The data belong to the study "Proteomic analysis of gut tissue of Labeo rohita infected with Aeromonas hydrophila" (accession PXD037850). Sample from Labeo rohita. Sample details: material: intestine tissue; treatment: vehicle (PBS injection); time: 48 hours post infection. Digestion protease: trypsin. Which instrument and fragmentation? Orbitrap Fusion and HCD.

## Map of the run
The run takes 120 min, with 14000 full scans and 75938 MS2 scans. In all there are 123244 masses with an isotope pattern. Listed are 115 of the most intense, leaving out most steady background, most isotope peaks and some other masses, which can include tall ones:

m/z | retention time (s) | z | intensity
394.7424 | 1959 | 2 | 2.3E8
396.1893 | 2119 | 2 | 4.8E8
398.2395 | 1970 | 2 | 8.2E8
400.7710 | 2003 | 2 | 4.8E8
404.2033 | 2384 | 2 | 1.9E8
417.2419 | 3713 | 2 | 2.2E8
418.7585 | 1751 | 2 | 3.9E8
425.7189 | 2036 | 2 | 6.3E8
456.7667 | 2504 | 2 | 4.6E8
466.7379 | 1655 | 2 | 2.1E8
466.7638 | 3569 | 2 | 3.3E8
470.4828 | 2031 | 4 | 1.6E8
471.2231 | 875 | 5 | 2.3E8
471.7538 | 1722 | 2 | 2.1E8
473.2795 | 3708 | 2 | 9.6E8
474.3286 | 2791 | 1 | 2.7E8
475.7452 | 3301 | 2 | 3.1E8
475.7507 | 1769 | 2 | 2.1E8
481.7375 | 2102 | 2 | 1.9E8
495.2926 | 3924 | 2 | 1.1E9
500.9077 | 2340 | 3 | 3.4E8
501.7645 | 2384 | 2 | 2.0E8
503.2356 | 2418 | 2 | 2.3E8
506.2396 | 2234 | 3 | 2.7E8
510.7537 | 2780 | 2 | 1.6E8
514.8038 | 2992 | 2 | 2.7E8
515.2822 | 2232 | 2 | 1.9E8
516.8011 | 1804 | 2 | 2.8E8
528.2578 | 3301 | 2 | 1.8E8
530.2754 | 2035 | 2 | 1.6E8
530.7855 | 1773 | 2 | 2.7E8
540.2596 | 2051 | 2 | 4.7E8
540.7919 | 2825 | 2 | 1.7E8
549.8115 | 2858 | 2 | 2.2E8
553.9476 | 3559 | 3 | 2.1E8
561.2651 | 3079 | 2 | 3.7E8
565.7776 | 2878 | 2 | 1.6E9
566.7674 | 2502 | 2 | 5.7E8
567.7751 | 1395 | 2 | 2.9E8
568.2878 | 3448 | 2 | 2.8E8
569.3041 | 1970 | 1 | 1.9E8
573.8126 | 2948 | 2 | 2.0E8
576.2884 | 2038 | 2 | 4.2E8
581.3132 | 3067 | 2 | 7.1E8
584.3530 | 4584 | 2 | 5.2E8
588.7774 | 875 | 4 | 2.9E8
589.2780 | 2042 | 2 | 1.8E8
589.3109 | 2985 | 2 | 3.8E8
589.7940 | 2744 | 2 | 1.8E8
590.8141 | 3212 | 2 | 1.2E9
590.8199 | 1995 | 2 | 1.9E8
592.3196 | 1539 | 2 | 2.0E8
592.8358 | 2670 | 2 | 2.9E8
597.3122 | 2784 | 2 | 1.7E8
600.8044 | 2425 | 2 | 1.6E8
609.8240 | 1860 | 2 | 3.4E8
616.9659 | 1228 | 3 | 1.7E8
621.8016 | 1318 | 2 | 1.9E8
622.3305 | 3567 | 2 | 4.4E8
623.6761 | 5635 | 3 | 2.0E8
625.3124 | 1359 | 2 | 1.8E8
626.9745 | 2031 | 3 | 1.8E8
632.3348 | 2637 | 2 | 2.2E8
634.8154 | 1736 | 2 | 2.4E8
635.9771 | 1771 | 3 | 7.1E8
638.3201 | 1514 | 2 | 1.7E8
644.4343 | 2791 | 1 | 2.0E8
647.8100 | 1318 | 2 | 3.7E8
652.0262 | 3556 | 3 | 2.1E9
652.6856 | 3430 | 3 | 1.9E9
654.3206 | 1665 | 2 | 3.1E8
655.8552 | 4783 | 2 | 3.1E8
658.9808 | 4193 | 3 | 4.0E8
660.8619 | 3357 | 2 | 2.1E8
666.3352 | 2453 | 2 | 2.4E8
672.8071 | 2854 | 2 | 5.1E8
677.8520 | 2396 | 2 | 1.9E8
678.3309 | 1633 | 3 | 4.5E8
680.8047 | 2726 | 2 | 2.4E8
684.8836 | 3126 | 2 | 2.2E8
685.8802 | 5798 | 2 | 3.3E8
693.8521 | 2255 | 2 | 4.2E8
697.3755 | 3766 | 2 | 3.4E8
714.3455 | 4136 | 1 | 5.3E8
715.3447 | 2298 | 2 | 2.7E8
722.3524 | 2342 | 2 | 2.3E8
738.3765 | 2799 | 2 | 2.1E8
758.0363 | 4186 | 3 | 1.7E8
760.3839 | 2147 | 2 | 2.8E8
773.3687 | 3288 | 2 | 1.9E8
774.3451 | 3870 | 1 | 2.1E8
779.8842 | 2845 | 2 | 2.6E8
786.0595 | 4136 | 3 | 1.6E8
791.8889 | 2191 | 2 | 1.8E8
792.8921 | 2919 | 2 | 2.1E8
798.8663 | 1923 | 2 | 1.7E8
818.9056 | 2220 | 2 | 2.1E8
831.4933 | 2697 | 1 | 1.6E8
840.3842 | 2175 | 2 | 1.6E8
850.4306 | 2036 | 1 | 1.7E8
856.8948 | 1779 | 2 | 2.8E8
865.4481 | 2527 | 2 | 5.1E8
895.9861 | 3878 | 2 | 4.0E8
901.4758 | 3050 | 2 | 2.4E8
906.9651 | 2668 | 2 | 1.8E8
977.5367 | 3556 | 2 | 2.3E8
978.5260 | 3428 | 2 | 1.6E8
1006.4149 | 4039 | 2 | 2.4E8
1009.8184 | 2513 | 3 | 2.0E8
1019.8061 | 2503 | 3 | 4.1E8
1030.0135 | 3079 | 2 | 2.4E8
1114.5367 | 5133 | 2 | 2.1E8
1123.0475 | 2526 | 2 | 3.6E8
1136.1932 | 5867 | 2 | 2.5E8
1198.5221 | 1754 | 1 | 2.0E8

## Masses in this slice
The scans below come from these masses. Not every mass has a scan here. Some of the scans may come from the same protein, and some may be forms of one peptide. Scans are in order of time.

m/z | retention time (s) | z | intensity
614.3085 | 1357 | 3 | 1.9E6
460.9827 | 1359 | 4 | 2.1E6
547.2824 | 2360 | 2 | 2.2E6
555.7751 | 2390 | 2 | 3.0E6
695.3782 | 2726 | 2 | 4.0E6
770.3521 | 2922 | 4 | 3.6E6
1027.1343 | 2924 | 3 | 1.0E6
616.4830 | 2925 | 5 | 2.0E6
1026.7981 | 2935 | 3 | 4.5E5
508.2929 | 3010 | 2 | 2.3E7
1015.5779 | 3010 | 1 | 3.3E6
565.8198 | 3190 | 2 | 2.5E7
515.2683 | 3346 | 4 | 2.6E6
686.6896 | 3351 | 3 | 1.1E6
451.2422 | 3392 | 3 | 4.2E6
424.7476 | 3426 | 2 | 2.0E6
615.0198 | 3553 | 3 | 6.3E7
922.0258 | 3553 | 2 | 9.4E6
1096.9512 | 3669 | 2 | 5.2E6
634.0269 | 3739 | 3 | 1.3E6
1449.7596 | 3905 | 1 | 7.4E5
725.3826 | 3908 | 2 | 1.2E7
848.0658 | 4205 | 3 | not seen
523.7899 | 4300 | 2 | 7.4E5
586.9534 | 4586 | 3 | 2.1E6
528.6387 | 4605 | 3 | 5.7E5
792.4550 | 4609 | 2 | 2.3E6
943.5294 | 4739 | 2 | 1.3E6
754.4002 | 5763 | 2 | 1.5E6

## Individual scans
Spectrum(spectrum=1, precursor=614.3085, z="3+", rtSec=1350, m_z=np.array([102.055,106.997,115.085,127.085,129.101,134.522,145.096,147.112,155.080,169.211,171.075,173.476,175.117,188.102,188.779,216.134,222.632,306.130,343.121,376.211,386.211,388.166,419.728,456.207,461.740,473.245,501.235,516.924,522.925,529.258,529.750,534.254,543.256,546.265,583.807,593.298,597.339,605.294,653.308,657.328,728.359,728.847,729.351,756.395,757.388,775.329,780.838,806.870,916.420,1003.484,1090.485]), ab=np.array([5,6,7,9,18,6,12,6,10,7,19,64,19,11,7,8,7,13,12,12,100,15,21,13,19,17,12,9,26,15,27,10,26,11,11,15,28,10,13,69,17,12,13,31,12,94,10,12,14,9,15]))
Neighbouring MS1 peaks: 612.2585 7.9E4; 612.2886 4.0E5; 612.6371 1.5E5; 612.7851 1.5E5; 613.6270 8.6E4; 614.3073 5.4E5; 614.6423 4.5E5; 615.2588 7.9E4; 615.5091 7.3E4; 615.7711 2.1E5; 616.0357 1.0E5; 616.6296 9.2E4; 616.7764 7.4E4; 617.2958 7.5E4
Marked peaks: 175.117 (y1), 376.211 (b7(2+)), 386.211 (y3), 419.728 (b8(2+)), 501.235 (y4), 534.254 (b10-18(2+)), 543.256 (b10(2+)), 597.339 (b5), 657.328 (y6), 728.359 (b14(2+)), 756.395 (y7), 916.420 (y8), 1090.485 (y10)
Matches: {"TRKPNPGSSC[Carbamidomethyl]VGVDPNR": 0.99}
From: Carboxypeptidase A1 (ROHU_007429, A0A498NX28)

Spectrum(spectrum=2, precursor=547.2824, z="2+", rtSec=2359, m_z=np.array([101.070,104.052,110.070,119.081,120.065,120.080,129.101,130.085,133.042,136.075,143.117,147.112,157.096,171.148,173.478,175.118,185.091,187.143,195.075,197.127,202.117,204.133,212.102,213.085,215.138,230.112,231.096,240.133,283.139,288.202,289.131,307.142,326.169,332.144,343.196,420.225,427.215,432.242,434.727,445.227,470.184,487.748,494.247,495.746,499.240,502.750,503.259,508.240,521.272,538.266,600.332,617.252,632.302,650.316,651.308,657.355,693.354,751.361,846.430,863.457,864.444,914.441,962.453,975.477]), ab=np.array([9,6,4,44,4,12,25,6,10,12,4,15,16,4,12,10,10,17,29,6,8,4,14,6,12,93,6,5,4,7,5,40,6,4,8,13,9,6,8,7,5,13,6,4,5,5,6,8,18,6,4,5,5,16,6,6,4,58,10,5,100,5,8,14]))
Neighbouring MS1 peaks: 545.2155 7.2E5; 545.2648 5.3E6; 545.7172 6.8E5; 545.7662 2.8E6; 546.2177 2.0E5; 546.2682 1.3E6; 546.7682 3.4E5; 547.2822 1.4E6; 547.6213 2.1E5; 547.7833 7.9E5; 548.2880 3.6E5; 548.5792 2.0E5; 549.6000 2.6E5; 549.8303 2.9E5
Marked peaks: 101.070 (immonium Q), 129.101 (y1-18), 130.085 (y1-17), 133.042 (immonium C(cam)), 147.112 (y1), 187.143 (internal-LT-28), 197.127 (internal-LT-18), 202.117 (a2), 212.102 (b2-18), 213.085 (b2-17), 215.138 (internal-LT), 230.112 (b2), 231.096 (internal-TE), 289.131 (y2-18), 307.142 (y2), 326.169 (b3-17), 332.144 (internal-TET), 343.196 (b3), 420.225 (y3), 427.215 (b4-17), 445.227 (internal-LTET), 487.748 (y8-18(2+)), 503.259 (y4-18), 521.272 (y4), 632.302 (y5-18), 650.316 (y5), 751.361 (y6), 846.430 (y7-18), 864.444 (y7), 975.477 (y8-17)
Matches: {"TQLTETLC[Carbamidomethyl]K": 0.99}
From: Kinectin-like isoform X2 (ROHU_037299, A0A498LSE6)

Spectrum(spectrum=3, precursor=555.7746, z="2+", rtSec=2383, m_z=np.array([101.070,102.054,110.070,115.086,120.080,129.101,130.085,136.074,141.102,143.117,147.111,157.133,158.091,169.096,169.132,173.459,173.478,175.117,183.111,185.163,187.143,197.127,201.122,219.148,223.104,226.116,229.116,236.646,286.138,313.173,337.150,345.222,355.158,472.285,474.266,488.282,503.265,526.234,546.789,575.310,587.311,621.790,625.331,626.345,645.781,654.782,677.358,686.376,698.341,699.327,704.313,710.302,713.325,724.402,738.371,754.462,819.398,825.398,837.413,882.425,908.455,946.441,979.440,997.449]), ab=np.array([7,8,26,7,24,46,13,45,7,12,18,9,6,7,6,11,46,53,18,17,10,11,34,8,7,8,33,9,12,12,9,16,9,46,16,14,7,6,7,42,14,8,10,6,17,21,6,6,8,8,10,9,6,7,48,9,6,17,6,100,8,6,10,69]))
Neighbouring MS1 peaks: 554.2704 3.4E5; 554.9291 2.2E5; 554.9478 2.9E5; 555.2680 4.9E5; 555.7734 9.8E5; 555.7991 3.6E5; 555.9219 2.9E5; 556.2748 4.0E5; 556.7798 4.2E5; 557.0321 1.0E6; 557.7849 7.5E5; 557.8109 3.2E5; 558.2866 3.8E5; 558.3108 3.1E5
Marked peaks: 102.054 (immonium E), 136.074 (immonium Y), 158.091 (y1-17), 175.117 (y1), 201.122 (a2), 229.116 (b2), 286.138 (b3), 345.222 (y3), 355.158 (b4-18), 474.266 (y4), 575.310 (y5), 738.371 (y6), 825.398 (y7), 882.425 (y8), 979.440 (y9-18), 997.449 (y9)
Matches: {"LDGSYTEAVR": 0.99}
From: Kinectin-like isoform X2 (ROHU_037299, A0A498LSE6)

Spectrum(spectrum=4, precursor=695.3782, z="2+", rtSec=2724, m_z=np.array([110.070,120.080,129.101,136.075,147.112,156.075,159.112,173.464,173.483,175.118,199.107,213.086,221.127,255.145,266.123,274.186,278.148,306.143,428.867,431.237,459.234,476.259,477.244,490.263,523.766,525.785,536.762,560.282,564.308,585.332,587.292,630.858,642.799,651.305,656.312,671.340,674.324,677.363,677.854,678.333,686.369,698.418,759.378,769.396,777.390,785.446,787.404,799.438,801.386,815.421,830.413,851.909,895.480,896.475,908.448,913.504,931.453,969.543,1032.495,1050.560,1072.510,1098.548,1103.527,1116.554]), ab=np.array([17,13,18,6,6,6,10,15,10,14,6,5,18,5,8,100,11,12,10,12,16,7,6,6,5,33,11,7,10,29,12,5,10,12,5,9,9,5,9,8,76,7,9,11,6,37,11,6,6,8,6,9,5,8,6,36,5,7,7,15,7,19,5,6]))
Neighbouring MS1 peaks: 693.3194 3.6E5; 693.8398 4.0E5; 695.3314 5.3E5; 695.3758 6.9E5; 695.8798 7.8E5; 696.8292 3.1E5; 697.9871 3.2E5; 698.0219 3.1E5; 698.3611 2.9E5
Marked peaks: 110.070 (immonium H), 175.118 (y1), 199.107 (a2), 266.123 (internal-HQ), 274.186 (y2), 459.234 (b4-18), 476.259 (internal-PIHQ), 477.244 (b4), 525.785 (y9(2+)), 585.332 (y5), 587.292 (b5-18), 630.858 (y11(2+)), 674.324 (b6-18), 686.369 (p-18(2+)), 698.418 (y6), 785.446 (y7), 787.404 (b7-18), 896.475 (y8-17), 913.504 (y8), 1050.560 (y9), 1098.548 (b10-18), 1116.554 (b10)
Matches: {"EPIHQSLPVDVR": 0.99}
From: Carboxypeptidase A1 (ROHU_007429, A0A498NX28)

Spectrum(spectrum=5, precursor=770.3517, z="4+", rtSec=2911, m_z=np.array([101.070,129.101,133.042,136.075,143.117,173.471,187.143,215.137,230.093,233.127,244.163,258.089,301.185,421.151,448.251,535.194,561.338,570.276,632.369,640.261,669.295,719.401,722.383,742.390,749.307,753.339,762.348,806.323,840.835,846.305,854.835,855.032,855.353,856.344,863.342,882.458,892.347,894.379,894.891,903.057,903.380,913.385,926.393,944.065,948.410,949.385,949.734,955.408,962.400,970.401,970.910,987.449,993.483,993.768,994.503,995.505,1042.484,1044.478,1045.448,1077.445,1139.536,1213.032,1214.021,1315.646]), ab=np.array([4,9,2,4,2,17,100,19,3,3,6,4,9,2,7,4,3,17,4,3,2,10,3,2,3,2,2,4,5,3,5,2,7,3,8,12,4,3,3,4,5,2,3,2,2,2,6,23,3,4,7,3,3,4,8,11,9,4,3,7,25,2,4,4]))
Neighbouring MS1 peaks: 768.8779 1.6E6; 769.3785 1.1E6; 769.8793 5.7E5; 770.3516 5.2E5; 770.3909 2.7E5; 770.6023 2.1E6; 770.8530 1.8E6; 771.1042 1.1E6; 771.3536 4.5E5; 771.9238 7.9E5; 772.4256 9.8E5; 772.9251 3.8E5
Marked peaks: 129.101 (y1-18), 133.042 (immonium C(cam)), 136.075 (immonium Y), 187.143 (a2), 215.137 (b2), 230.093 (internal-PC[Carbamidomethyl]-28), 244.163 (y2), 258.089 (internal-PC[Carbamidomethyl]), 301.185 (y3), 421.151 (internal-PYC[Carbamidomethyl]), 448.251 (y4), 535.194 (internal-PYC[Carbamidomethyl]N), 561.338 (y5), 570.276 (y10(2+)), 632.369 (y6), 719.401 (y7), 882.458 (y8), 894.379 (y15(2+)), 913.385 (b17(2+)), 926.393 (y25(3+)), 955.408 (y26(3+)), 970.401 (b18(2+)), 970.910 (b18(2+) 13C), 1042.484 (y9), 1044.478 (y18(2+)), 1139.536 (y10), 1213.032 (y21(2+))
Matches: {"TLSAGSHAEHDGKPYC[Carbamidomethyl]NNPC[Carbamidomethyl]YSALFGPK": 0.90}
From: Cysteine-rich protein 1 (H4Q32_011258, A0ABQ8LV51)

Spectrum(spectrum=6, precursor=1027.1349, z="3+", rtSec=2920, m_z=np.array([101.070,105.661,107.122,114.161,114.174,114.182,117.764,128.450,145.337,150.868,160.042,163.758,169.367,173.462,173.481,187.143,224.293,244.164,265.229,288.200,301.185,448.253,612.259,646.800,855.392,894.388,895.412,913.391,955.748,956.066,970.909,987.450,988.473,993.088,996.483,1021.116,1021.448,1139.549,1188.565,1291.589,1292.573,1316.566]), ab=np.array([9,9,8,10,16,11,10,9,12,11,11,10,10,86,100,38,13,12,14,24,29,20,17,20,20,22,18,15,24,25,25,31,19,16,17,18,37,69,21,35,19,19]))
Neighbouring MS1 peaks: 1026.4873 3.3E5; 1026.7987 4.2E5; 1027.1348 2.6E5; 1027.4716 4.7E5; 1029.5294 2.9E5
Marked peaks: 187.143 (a2), 244.164 (y2), 301.185 (y3), 448.253 (y4), 894.388 (y15(2+)), 913.391 (b17(2+)), 1021.116 (p-17(3+)), 1021.448 (p-17(3+) 13C), 1139.549 (y10), 1291.589 (b13), 1316.566 (y23-17(2+))
Matches: {"TLSAGSHAEHDGKPYC[Carbamidomethyl]NNPC[Carbamidomethyl]YSALFGPK isolated at M+1": 0.55, "none of these": 0.45}
From: Cysteine-rich protein 1 (H4Q32_011258, A0ABQ8LV51), if the peptide is right

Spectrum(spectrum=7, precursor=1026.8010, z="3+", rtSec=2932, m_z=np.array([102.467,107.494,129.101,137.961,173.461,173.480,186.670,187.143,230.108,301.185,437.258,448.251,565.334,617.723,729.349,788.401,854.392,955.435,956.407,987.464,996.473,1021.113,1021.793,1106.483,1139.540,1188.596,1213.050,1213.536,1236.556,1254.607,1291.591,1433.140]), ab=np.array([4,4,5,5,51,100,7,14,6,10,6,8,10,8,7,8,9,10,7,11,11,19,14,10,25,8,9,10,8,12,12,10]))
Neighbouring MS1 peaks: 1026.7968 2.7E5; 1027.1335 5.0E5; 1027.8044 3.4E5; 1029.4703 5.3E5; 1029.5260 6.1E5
The same neutral mass as scan 5, in a different charge state and at about the same time. Shared peaks include scan 5's y3, y4 and y10.
Marked peaks: 129.101 (y1-18), 187.143 (a2), 301.185 (y3), 448.251 (y4), 854.392 (b9), 1021.113 (p-17(3+)), 1106.483 (b11), 1139.540 (y10), 1236.556 (y11-17), 1291.591 (b13)
Matches: {"TLSAGSHAEHDGKPYC[Carbamidomethyl]NNPC[Carbamidomethyl]YSALFGPK": 0.90}
From: Cysteine-rich protein 1 (H4Q32_011258, A0ABQ8LV51)

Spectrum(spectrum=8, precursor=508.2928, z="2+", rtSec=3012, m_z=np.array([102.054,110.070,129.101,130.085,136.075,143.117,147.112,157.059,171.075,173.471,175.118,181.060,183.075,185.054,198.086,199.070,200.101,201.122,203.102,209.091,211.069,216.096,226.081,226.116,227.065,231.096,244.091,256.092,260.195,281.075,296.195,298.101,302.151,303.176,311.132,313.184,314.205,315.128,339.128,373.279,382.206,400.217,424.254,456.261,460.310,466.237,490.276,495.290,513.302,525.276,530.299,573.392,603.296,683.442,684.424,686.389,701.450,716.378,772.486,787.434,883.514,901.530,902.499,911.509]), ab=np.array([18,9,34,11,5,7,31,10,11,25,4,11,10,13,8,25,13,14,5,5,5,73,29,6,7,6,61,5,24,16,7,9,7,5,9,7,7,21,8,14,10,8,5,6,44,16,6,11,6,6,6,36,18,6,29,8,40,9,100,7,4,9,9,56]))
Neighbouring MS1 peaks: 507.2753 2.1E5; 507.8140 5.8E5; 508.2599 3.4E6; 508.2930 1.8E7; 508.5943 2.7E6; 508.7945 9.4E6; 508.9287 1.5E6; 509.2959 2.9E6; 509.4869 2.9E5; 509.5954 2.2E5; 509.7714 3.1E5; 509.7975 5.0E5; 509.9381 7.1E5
Marked peaks: 102.054 (immonium E), 129.101 (y1-18), 130.085 (y1-17), 147.112 (y1), 200.101 (internal-AQ), 201.122 (internal-IS), 216.096 (a2), 226.081 (b2-18), 227.065 (b2-17), 244.091 (b2), 260.195 (y2), 296.195 (internal-ISL-18), 298.101 (b3-17), 313.184 (internal-AQI), 314.205 (internal-ISL), 315.128 (b3), 373.279 (y3), 400.217 (internal-AQIS), 460.310 (y4), 573.392 (y5), 683.442 (y6-18), 684.424 (y6-17), 701.450 (y6), 772.486 (y7), 883.514 (y8-18), 901.530 (y8)
Matches: {"NEAQISLLK": 0.99}
From: Carboxypeptidase A1 (ROHU_007429, A0A498NX28)
Probably co-isolated: DKTEFSVLHYAGR (3+), giving 175.118 (y1), 303.176 (y3), 466.237 (y4), 603.296 (y5), 716.378 (y6)

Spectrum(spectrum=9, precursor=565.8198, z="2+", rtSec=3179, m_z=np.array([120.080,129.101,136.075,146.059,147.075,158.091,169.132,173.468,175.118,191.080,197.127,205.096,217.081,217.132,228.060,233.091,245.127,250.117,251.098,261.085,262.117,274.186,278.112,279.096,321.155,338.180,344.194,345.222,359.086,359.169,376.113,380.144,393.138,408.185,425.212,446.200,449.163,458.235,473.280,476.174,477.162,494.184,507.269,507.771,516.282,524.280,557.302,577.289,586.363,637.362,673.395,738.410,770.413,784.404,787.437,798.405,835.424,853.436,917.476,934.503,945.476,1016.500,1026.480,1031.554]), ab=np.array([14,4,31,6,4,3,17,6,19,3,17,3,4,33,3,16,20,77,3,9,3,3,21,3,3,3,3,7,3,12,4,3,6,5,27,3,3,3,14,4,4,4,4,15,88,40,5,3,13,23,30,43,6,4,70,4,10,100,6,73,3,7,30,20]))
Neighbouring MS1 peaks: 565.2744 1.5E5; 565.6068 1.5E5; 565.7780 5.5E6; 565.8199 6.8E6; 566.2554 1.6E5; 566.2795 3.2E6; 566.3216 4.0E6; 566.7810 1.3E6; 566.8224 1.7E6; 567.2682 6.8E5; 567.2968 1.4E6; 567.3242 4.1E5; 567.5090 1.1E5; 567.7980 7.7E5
Marked peaks: 120.080 (immonium F), 158.091 (y1-17), 169.132 (a2), 175.118 (y1), 197.127 (b2), 217.132 (internal-PF-28), 245.127 (internal-PF), 262.117 (internal-FN), 274.186 (y2), 344.194 (b3), 345.222 (y3), 359.169 (internal-PFN), 446.200 (internal-PFNS), 458.235 (b4), 473.280 (y4), 507.771 (y9-17(2+)), 516.282 (y9(2+)), 557.302 (p-17(2+)), 586.363 (y5), 673.395 (y6), 770.413 (y7-17), 787.437 (y7), 917.476 (y8-17), 934.503 (y8), 1031.554 (y9)
Matches: {"VPFNSLQAVR": 0.99}
From: Carboxypeptidase A1 (ROHU_007429, A0A498NX28)
Probably co-isolated: NYDTLVSYR (2+), giving 278.112 (b2), 338.180 (y2), 393.138 (b3), 425.212 (y3), 494.184 (b4), 524.280 (y4), 637.362 (y5), 738.410 (y6), 853.436 (y7), 1016.500 (y8)

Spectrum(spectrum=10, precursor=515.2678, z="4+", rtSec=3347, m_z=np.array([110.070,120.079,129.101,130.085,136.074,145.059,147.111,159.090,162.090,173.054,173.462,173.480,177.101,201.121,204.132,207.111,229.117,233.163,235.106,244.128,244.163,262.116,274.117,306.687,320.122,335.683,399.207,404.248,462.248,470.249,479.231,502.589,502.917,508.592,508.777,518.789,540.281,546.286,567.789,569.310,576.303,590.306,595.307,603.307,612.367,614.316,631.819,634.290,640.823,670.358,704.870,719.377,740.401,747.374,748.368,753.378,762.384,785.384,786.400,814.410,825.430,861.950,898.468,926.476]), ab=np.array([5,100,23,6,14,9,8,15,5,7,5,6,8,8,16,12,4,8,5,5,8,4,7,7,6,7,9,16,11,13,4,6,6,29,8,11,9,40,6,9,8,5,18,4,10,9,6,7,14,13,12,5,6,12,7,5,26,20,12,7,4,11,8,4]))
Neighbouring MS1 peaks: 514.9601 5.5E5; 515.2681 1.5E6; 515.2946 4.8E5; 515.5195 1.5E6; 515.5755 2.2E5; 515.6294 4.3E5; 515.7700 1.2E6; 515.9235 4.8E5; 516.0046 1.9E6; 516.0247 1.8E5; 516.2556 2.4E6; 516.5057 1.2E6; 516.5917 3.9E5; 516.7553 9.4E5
Marked peaks: 110.070 (immonium H), 120.079 (immonium F), 159.090 (immonium W), 207.111 (a2), 235.106 (b2), 335.683 (y6(2+)), 399.207 (y3), 569.310 (y5), 670.358 (y6), 785.384 (y7), 861.950 (y16(2+)), 898.468 (y8)
Matches: {"FSTGASRPGIWIDTGIHSR": 0.90}
From: Carboxypeptidase A1 (ROHU_007429, A0A498NX28)

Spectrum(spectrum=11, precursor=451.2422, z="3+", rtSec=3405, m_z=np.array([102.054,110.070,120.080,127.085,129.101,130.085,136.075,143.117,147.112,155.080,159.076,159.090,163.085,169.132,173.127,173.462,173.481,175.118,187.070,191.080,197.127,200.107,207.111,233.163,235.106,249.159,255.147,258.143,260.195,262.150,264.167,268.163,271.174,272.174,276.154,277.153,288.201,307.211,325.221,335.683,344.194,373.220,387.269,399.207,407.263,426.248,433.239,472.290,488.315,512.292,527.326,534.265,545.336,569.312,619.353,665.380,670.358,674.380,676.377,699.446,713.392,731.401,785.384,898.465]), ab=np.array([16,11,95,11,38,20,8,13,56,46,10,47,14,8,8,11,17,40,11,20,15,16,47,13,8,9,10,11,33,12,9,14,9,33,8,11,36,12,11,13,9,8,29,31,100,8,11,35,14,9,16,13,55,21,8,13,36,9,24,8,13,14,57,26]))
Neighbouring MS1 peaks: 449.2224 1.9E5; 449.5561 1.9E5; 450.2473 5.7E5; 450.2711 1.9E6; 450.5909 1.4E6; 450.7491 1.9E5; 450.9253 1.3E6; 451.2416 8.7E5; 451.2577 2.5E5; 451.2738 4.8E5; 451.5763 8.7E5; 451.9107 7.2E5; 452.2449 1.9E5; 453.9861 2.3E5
Compared with scan 10, this peptide measures about 706.34 Da lighter. Shared peaks include that scan's y3, y5, y6, y6(2+), y7 and y8.
Marked peaks: 110.070 (immonium H), 127.085 (a2), 155.080 (b2), 159.090 (immonium W), 175.118 (y1), 200.107 (y3(2+)), 262.150 (y2), 268.163 (b3), 276.154 (y5-18(2+)), 335.683 (y6(2+)), 399.207 (y3), 512.292 (y4), 534.265 (y9-17(2+)), 569.312 (y5), 670.358 (y6), 785.384 (y7), 898.465 (y8)
Matches: {"PGIWIDTGIHSR": 0.99}
From: Carboxypeptidase A1 (ROHU_007429, A0A498NX28)

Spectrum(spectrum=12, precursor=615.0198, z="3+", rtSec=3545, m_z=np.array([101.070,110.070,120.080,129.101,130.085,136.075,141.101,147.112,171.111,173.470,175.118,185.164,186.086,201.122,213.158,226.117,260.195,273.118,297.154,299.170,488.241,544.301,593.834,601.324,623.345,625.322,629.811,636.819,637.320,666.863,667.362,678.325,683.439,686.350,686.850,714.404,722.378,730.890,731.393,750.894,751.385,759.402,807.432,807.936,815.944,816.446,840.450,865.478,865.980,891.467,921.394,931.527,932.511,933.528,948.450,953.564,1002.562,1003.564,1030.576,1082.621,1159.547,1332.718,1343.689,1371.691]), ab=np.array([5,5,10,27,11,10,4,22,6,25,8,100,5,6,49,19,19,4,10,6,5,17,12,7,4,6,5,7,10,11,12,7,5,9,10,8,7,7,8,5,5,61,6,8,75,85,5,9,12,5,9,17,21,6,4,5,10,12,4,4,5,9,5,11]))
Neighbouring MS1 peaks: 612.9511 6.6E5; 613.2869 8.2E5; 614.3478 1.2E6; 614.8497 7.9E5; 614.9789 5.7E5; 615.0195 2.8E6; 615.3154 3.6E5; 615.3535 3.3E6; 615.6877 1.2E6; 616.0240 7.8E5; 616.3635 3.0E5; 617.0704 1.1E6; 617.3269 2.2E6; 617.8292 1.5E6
Marked peaks: 101.070 (immonium Q), 129.101 (y1-18), 130.085 (y1-17), 136.075 (immonium Y), 147.112 (y1), 171.111 (internal-IG), 185.164 (a2), 186.086 (internal-GQ), 213.158 (b2), 260.195 (y2), 273.118 (internal-GQS), 299.170 (internal-IGQ), 544.301 (y14(3+)), 623.345 (y10(2+)), 666.863 (y11(2+)), 667.362 (y11(2+) 13C), 683.439 (y6), 722.378 (y12-17(2+)), 730.890 (y12(2+)), 731.393 (y12(2+) 13C), 750.894 (y13-17(2+)), 759.402 (y13(2+)), 807.432 (y14-17(2+)), 807.936 (y14-17(2+) 13C), 815.944 (y14(2+)), 816.446 (y14(2+) 13C), 840.450 (b15-17(2+)), 865.478 (y15(2+)), 865.980 (y15(2+) 13C), 1082.621 (y9), 1332.718 (y11)
Matches: {"IVIGQSYENRPLNVLK": 0.99}
From: Carboxypeptidase A1 (ROHU_007429, A0A498NX28)

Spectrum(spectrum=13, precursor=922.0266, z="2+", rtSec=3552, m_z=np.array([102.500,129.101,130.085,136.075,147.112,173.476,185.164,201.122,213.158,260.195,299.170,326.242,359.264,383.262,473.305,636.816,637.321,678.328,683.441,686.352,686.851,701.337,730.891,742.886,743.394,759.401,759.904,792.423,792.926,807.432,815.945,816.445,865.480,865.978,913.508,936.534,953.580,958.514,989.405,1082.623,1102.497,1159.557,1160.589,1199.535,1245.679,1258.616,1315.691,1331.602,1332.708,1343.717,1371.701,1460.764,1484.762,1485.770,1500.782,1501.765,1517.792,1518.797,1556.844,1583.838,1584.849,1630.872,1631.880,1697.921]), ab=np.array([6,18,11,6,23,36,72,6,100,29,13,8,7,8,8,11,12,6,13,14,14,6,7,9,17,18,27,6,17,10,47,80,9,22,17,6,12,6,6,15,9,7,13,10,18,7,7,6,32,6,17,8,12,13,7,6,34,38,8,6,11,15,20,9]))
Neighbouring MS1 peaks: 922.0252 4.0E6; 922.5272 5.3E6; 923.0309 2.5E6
Same neutral mass as scan 12, at another charge and at about the same time. Recurring here: that scan's y2, y6, y9, y11, y12(2+), y13(2+), y14(2+) and y15(2+).
Marked peaks: 129.101 (y1-18), 130.085 (y1-17), 136.075 (immonium Y), 147.112 (y1), 185.164 (a2), 213.158 (b2), 260.195 (y2), 299.170 (internal-IGQ), 326.242 (b3), 359.264 (y3), 383.262 (b4), 473.305 (y4), 683.441 (y6), 730.891 (y12(2+)), 742.886 (b13(2+)), 743.394 (b7-18), 759.401 (y13(2+)), 759.904 (y13(2+) 13C), 792.423 (b14(2+)), 807.432 (y14-17(2+)), 815.945 (y14(2+)), 816.445 (y14(2+) 13C), 865.480 (y15(2+)), 913.508 (p-17(2+)), 953.580 (y8), 1082.623 (y9), 1160.589 (b10), 1245.679 (y10), 1315.691 (y11-17), 1332.708 (y11), 1460.764 (y12), 1484.762 (b13), 1485.770 (b13 13C), 1500.782 (y13-17), 1517.792 (y13), 1518.797 (y13 13C), 1583.838 (b14), 1584.849 (b14 13C), 1630.872 (y14), 1631.880 (y14 13C)
Matches: {"IVIGQSYENRPLNVLK": 0.99}
From: Carboxypeptidase A1 (ROHU_007429, A0A498NX28)

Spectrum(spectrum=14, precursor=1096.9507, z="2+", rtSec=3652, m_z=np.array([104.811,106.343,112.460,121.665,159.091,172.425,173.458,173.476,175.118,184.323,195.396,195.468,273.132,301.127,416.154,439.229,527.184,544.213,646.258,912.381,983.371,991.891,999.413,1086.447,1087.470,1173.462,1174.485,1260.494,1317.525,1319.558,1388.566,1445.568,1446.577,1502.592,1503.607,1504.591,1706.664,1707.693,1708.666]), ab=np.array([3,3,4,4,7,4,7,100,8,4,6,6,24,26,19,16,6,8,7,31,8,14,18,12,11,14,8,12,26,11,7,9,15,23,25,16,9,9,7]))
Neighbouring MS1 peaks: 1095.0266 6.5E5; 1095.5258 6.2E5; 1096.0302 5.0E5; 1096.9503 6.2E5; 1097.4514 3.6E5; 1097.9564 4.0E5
Marked peaks: 159.091 (immonium W), 175.118 (y1), 273.132 (a2), 301.127 (b2), 416.154 (b3), 439.229 (y3), 527.184 (b5-17), 544.213 (b5), 912.381 (y7), 999.413 (y8), 1086.447 (y9), 1173.462 (y10), 1260.494 (y11), 1317.525 (y12), 1388.566 (y13), 1445.568 (y14), 1502.592 (y15), 1503.607 (y15 13C)
Matches: {"NWDAGFGGAGSSSSPC[Carbamidomethyl]SETYR": 0.99}
From: Carboxypeptidase A1 (ROHU_007429, A0A498NX28)

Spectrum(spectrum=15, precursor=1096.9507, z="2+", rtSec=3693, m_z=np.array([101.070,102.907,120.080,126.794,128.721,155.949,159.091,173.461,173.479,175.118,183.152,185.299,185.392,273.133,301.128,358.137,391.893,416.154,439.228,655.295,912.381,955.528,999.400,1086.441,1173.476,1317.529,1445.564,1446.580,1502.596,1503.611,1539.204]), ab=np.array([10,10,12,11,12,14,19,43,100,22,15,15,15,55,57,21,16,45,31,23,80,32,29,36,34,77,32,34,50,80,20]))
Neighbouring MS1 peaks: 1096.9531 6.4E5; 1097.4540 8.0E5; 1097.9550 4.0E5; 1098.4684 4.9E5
Same precursor as scan 14. Recurring here: scan 14's b3, y1, y3, y7, y9, y10, y12 and y15.
Marked peaks: 120.080 (immonium F), 159.091 (immonium W), 175.118 (y1), 273.133 (a2), 301.128 (b2), 416.154 (b3), 439.228 (y3), 655.295 (y5), 912.381 (y7), 1086.441 (y9), 1173.476 (y10), 1317.529 (y12), 1502.596 (y15), 1503.611 (y15 13C)
Matches: {"NWDAGFGGAGSSSSPC[Carbamidomethyl]SETYR": 0.99}
From: Carboxypeptidase A1 (ROHU_007429, A0A498NX28)

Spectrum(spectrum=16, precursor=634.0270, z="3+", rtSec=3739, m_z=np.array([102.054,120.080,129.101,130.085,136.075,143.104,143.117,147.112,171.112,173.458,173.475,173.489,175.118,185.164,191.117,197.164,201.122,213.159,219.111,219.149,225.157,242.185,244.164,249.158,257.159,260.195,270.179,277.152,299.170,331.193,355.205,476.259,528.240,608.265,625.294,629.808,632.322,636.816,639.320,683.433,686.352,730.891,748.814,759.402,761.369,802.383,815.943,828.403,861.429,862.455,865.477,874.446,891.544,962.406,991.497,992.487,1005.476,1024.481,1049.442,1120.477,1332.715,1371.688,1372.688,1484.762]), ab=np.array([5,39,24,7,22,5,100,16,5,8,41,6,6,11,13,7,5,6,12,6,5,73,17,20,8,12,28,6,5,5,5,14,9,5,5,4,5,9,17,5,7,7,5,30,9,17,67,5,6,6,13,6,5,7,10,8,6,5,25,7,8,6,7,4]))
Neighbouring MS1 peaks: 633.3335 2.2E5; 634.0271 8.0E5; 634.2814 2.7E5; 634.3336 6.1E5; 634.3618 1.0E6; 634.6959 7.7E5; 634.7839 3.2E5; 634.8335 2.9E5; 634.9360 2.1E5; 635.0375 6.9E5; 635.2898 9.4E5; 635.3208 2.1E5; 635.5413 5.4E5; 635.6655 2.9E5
Relative to scan 13, the neutral mass is about 57.02 Da heavier. The peaks in common include that scan's y1, y2, y6, y11, y12(2+), y13(2+), y14(2+) and y15(2+). Shifted by that mass: scan 13's b2 to 270.179.
Marked peaks: 102.054 (immonium E), 129.101 (y1-18), 130.085 (y1-17), 136.075 (immonium Y), 143.117 (a1), 147.112 (y1), 171.112 (b1), 185.164 (internal-VI-28), 213.159 (internal-VI), 242.185 (a2), 260.195 (y2), 270.179 (b2), 299.170 (internal-IGQ), 683.433 (y6), 730.891 (y12(2+)), 759.402 (y13(2+)), 815.943 (y14(2+)), 865.477 (y15(2+)), 1332.715 (y11)
Matches: {"[Carbamidomethyl]-IVIGQSYENRPLNVLK": 0.85, "none of these": 0.15}
From: Carboxypeptidase A1 (ROHU_007429, A0A498NX28)

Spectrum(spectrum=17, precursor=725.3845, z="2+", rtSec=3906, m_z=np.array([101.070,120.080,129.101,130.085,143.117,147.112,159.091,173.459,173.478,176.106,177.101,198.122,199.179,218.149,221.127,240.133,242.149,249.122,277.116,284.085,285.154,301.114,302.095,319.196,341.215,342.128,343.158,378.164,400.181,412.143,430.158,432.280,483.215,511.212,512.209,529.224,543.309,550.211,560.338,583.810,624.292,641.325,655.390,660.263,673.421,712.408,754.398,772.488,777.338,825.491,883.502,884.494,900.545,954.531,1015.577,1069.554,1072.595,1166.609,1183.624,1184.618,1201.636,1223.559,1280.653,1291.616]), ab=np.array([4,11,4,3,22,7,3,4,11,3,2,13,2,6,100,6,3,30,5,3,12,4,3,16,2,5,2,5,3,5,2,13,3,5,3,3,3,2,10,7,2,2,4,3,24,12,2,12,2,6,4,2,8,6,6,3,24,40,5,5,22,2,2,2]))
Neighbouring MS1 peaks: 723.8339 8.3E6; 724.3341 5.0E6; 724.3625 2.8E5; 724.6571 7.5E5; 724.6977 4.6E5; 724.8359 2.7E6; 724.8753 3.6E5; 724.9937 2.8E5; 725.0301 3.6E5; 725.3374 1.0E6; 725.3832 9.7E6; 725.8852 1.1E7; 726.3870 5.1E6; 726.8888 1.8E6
Marked peaks: 101.070 (immonium Q), 120.080 (immonium F), 129.101 (y1-18), 130.085 (y1-17), 147.112 (y1), 218.149 (y2), 221.127 (a2), 242.149 (internal-LQ), 249.122 (b2), 277.116 (internal-FE), 284.085 (internal-EGD-18), 301.114 (internal-GDQ), 302.095 (internal-EGD), 319.196 (y3), 341.215 (internal-QVL), 343.158 (internal-DQV), 378.164 (b3), 400.181 (internal-GDQV), 430.158 (internal-EGDQ), 432.280 (y4), 543.309 (y5-17), 550.211 (b5), 560.338 (y5), 660.263 (b6-18), 673.421 (y6), 772.488 (y7), 777.338 (b7), 900.545 (y8), 1015.577 (y9), 1072.595 (y10), 1183.624 (y11-18), 1184.618 (y11-17), 1201.636 (y11)
Matches: {"TFEGDQVLQITAK": 0.99}
From: Carboxypeptidase A1 (ROHU_007429, A0A498NX28)

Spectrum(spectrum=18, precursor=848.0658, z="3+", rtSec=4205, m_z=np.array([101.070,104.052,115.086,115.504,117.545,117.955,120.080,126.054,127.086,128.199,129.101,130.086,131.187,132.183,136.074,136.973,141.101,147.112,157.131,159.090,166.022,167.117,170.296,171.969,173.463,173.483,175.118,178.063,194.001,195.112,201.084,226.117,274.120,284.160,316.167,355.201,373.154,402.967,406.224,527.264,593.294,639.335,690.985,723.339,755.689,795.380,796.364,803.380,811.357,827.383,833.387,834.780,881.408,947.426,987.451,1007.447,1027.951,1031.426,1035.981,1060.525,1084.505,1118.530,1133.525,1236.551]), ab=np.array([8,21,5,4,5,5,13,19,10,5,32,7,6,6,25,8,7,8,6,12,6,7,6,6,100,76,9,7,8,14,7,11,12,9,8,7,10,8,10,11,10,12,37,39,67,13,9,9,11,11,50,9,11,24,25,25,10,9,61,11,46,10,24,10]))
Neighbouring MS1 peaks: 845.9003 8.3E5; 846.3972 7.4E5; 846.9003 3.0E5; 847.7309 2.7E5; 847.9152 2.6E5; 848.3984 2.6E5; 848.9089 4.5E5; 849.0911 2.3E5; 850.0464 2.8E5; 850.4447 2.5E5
Marked peaks: 101.070 (immonium Q), 104.052 (immonium M), 120.080 (immonium F), 129.101 (y1-18), 130.086 (y1-17), 147.112 (y1), 159.090 (immonium W), 316.167 (y2-17), 373.154 (b4), 755.689 (y20(3+)), 795.380 (y7), 803.380 (y14(2+)), 881.408 (y15(2+)), 987.451 (y17(2+)), 1007.447 (y9), 1035.981 (y18(2+)), 1084.505 (y19(2+))
Matches: {"SGMPPPPDRPPQFEPDGNFSGWK isolated at M+2": 0.90}
From: F-box only 50 (ROHU_005309, A0A498LE53)

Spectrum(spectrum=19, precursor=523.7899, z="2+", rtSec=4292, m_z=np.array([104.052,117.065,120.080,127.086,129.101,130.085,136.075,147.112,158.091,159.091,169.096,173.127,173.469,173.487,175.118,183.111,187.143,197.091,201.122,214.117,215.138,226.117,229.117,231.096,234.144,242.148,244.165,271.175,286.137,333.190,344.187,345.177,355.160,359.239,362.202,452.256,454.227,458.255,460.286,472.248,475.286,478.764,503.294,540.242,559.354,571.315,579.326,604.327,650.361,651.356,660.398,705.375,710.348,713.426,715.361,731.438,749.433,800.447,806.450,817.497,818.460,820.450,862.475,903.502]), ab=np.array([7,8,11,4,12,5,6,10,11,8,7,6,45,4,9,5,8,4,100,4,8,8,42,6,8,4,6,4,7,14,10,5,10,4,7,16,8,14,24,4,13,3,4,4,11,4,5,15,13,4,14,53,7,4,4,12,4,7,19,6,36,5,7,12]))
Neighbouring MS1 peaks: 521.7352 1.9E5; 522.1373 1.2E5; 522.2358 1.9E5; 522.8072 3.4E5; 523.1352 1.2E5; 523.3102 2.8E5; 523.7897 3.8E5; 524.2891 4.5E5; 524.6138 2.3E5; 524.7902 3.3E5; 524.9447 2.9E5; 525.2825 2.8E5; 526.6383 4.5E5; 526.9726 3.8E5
Marked peaks: 129.101 (y1-18), 130.085 (y1-17), 147.112 (y1), 187.143 (internal-LT-28), 201.122 (a2), 215.138 (internal-LT), 229.117 (b2), 231.096 (internal-TE), 234.144 (y2), 242.148 (internal-LQ), 344.187 (y3-18), 345.177 (y3-17), 362.202 (y3), 458.255 (y4-17), 475.286 (y4), 604.327 (y5), 705.375 (y6), 800.447 (y7-18), 818.460 (y7)
Matches: {"DLLTELQSK": 0.99}
From: Kinectin-like isoform X2 (ROHU_037299, A0A498LSE6)

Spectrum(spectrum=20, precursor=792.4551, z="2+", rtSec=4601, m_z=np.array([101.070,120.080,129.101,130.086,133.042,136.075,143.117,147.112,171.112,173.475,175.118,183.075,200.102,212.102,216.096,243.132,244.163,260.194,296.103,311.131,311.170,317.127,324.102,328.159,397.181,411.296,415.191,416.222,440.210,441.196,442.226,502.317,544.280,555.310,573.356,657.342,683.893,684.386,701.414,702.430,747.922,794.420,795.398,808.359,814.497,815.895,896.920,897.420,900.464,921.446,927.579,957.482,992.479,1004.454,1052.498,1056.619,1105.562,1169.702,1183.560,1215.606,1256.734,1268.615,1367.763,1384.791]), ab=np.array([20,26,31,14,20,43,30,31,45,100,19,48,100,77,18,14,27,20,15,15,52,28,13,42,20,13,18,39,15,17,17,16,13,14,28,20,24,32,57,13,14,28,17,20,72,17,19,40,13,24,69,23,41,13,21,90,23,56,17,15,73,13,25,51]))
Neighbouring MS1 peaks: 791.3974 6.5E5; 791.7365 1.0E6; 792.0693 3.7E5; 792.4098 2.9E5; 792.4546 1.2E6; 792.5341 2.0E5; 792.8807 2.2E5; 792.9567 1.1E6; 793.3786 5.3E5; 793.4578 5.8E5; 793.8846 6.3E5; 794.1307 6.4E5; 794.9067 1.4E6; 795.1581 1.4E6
Marked peaks: 101.070 (immonium Q), 129.101 (y1-18), 130.086 (y1-17), 147.112 (y1), 183.075 (b2-17), 200.102 (b2), 216.096 (internal-QS), 243.132 (internal-LE), 260.194 (y2), 311.131 (b3-17), 328.159 (b3), 397.181 (b4-18), 415.191 (b4), 442.226 (internal-IQAE), 502.317 (y4), 573.356 (y5), 683.893 (y12-18(2+)), 684.386 (y6-17), 701.414 (y6), 747.922 (y13-18(2+)), 814.497 (y7), 927.579 (y8), 1056.619 (y9), 1169.702 (y10), 1256.734 (y11), 1367.763 (y12-17), 1384.791 (y12)
Matches: {"AQQSLELIQAEIIK": 0.99}
From: Kinectin-like isoform X2 (ROHU_037299, A0A498LSE6)

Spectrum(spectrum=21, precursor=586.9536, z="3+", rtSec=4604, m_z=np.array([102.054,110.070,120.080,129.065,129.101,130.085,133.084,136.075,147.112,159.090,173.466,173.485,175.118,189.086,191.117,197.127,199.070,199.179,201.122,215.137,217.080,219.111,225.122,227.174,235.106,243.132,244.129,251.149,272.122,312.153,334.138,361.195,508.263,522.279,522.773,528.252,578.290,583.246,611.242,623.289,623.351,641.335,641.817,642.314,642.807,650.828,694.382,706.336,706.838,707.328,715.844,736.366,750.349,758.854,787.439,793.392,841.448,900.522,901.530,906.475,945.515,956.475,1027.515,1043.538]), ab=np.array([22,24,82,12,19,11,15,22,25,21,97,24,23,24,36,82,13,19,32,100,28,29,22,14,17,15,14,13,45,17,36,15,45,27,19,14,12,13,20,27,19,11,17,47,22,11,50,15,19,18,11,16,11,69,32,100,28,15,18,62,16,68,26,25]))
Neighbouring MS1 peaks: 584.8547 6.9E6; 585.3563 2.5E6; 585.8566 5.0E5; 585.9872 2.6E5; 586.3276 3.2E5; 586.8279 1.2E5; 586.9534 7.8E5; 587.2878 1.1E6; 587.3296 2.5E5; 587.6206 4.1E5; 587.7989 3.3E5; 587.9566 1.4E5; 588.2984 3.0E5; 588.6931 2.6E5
Marked peaks: 102.054 (a1), 110.070 (immonium H), 120.080 (immonium F), 159.090 (immonium W), 175.118 (y1), 189.086 (internal-SE-28), 199.070 (internal-SE-18), 201.122 (internal-LS), 215.137 (a2), 217.080 (internal-SE), 225.122 (b2-18), 243.132 (b2), 251.149 (internal-HL), 361.195 (y2), 508.263 (y3), 623.289 (y4), 641.817 (y10-18(2+)), 642.314 (y10-17(2+)), 650.828 (y10(2+)), 706.336 (y11-18(2+)), 706.838 (y11-18(2+) 13C), 736.366 (y5), 750.349 (y12-17(2+)), 758.854 (y12(2+)), 793.392 (y6), 906.475 (y7), 1043.538 (y8)
Matches: {"ELSEQEHLGLDFWR": 0.99}
From: Carboxypeptidase A1 (ROHU_007429, A0A498NX28)
Probably co-isolated: FADFATTVFR (2+), giving 219.111 (b2), 334.138 (b3), 623.351 (y5), 694.382 (y6), 841.448 (y7), 956.475 (y8), 1027.515 (y9)

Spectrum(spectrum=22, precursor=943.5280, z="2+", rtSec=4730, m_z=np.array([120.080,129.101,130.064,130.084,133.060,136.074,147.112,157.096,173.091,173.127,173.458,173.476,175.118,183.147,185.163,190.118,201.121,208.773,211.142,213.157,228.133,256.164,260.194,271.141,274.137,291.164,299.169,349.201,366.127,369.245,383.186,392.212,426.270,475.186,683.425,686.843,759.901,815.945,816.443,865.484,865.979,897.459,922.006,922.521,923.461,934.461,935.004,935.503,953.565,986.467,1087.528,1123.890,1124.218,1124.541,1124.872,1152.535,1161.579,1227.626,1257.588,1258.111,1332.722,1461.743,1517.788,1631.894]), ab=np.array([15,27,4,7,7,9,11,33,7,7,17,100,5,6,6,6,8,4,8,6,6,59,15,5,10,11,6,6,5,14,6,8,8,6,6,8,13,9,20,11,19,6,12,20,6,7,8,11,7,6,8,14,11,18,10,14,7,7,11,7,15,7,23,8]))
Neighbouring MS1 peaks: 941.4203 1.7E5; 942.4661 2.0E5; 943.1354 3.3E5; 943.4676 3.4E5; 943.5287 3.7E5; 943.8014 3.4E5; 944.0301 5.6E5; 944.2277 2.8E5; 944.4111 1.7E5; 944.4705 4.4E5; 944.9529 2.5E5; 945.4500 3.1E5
Marked peaks: 129.101 (a1), 130.084 (y1-17), 136.074 (immonium Y), 147.112 (y1), 157.096 (b1), 256.164 (b2), 260.194 (y2), 299.169 (internal-IGQ), 369.245 (b3), 426.270 (b4), 815.945 (y14(2+)), 865.484 (y15(2+)), 865.979 (y15(2+) 13C), 935.004 (p-17(2+)), 935.503 (p-17(2+) 13C), 953.565 (y8), 1332.722 (y11), 1517.788 (y13)
Matches: {"[Carbamyl]-IVIGQSYENRPLNVLK": 0.40, "none of these": 0.60}
From: Carboxypeptidase A1 (ROHU_007429, A0A498NX28), if the peptide is right

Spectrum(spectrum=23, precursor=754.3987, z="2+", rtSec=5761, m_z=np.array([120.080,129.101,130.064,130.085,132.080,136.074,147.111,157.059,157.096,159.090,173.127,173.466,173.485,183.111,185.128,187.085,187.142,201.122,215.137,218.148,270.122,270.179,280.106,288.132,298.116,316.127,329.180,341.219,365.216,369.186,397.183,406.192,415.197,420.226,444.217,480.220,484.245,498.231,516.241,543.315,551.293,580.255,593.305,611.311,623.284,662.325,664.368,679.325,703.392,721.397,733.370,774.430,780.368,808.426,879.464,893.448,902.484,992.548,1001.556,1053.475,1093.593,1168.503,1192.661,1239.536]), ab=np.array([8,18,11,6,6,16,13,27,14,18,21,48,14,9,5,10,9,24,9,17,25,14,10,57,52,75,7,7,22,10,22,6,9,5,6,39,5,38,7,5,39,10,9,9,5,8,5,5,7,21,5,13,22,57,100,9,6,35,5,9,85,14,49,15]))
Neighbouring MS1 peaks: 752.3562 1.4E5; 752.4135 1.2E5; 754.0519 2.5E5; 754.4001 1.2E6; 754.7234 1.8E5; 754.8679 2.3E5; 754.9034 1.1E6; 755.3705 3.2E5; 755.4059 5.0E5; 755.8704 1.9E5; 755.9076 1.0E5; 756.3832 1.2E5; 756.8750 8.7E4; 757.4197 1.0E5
Marked peaks: 120.080 (immonium F), 129.101 (y1-18), 130.085 (y1-17), 147.111 (y1), 159.090 (immonium W), 185.128 (internal-LA), 187.142 (internal-TL-28), 201.122 (y2-17), 215.137 (internal-TL), 218.148 (y2), 288.132 (a2), 298.116 (b2-18), 316.127 (b2), 329.180 (internal-LASG), 365.216 (y3), 397.183 (b3-18), 415.197 (b3), 444.217 (internal-SGIW), 498.231 (b4-18), 516.241 (b4), 551.293 (y4), 611.311 (b5-18), 721.397 (y6), 808.426 (y7), 879.464 (y8), 992.548 (y9), 1093.593 (y10), 1192.661 (y11)
Matches: {"EWVTLASGIWFAK": 0.99}
From: Carboxypeptidase A1 (ROHU_007429, A0A498NX28)
Probably co-isolated: SINPDEAVAYGAAVQAAILSGDK (3+), giving 406.192 (y4), 703.392 (y7), 774.430 (y8), 902.484 (y9), 1001.556 (y10)

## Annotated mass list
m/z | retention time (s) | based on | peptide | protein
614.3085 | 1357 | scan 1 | TRKPNPGSSC[Carbamidomethyl]VGVDPNR | Carboxypeptidase A1 (A0A498NX28)
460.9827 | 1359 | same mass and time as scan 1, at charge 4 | TRKPNPGSSC[Carbamidomethyl]VGVDPNR | Carboxypeptidase A1 (A0A498NX28)
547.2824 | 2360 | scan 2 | TQLTETLC[Carbamidomethyl]K | Kinectin-like isoform X2 (A0A498LSE6)
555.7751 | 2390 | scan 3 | LDGSYTEAVR | Kinectin-like isoform X2 (A0A498LSE6)
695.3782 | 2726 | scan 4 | EPIHQSLPVDVR | Carboxypeptidase A1 (A0A498NX28)
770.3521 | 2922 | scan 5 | TLSAGSHAEHDGKPYC[Carbamidomethyl]NNPC[Carbamidomethyl]YSALFGPK | Cysteine-rich protein 1 (A0ABQ8LV51)
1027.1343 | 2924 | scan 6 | TLSAGSHAEHDGKPYC[Carbamidomethyl]NNPC[Carbamidomethyl]YSALFGPK isolated at M+1 (uncertain) | Cysteine-rich protein 1 (A0ABQ8LV51), if the peptide is right
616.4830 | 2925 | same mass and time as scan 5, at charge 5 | TLSAGSHAEHDGKPYC[Carbamidomethyl]NNPC[Carbamidomethyl]YSALFGPK | Cysteine-rich protein 1 (A0ABQ8LV51)
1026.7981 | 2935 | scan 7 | TLSAGSHAEHDGKPYC[Carbamidomethyl]NNPC[Carbamidomethyl]YSALFGPK | Cysteine-rich protein 1 (A0ABQ8LV51)
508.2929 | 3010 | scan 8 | NEAQISLLK | Carboxypeptidase A1 (A0A498NX28)
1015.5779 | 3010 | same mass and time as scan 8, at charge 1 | NEAQISLLK | Carboxypeptidase A1 (A0A498NX28)
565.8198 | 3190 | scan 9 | VPFNSLQAVR | Carboxypeptidase A1 (A0A498NX28)
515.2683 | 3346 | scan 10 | FSTGASRPGIWIDTGIHSR | Carboxypeptidase A1 (A0A498NX28)
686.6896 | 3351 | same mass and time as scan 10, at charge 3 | FSTGASRPGIWIDTGIHSR | Carboxypeptidase A1 (A0A498NX28)
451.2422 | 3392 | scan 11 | PGIWIDTGIHSR | Carboxypeptidase A1 (A0A498NX28)
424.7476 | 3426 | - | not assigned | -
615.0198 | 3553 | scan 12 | IVIGQSYENRPLNVLK | Carboxypeptidase A1 (A0A498NX28)
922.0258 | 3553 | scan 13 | IVIGQSYENRPLNVLK | Carboxypeptidase A1 (A0A498NX28)
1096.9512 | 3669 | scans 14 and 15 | NWDAGFGGAGSSSSPC[Carbamidomethyl]SETYR | Carboxypeptidase A1 (A0A498NX28)
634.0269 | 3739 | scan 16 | [Carbamidomethyl]-IVIGQSYENRPLNVLK | Carboxypeptidase A1 (A0A498NX28)
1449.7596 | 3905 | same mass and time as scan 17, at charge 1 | TFEGDQVLQITAK | Carboxypeptidase A1 (A0A498NX28)
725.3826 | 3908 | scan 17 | TFEGDQVLQITAK | Carboxypeptidase A1 (A0A498NX28)
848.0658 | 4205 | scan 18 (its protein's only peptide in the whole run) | SGMPPPPDRPPQFEPDGNFSGWK isolated at M+2 | F-box only 50 (A0A498LE53) (rests on one peptide)
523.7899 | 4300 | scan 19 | DLLTELQSK | Kinectin-like isoform X2 (A0A498LSE6)
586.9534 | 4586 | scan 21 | ELSEQEHLGLDFWR | Carboxypeptidase A1 (A0A498NX28)
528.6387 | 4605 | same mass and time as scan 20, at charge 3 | AQQSLELIQAEIIK | Kinectin-like isoform X2 (A0A498LSE6)
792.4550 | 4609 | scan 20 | AQQSLELIQAEIIK | Kinectin-like isoform X2 (A0A498LSE6)
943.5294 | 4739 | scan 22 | [Carbamyl]-IVIGQSYENRPLNVLK (only a guess) | Carboxypeptidase A1 (A0A498NX28), if the peptide is right
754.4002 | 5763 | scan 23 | EWVTLASGIWFAK | Carboxypeptidase A1 (A0A498NX28)

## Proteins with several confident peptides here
- Scans 1, 4, 8, 9, 10, 11, 12, 13, 14, 15, 16, 17, 21 and 23: 11 peptides of Carboxypeptidase A1 (ROHU_007429, A0A498NX28). These scans cover residues 19-76, 113-160 and 205-242 of its 385 residues. Scan 22 may belong here too.
- Scans 2, 3, 19 and 20: 4 peptides of Kinectin-like isoform X2 (ROHU_037299, A0A498LSE6). These scans cover residues 1065-1083, 1093-1101 and 1119-1132 of its 1653 residues.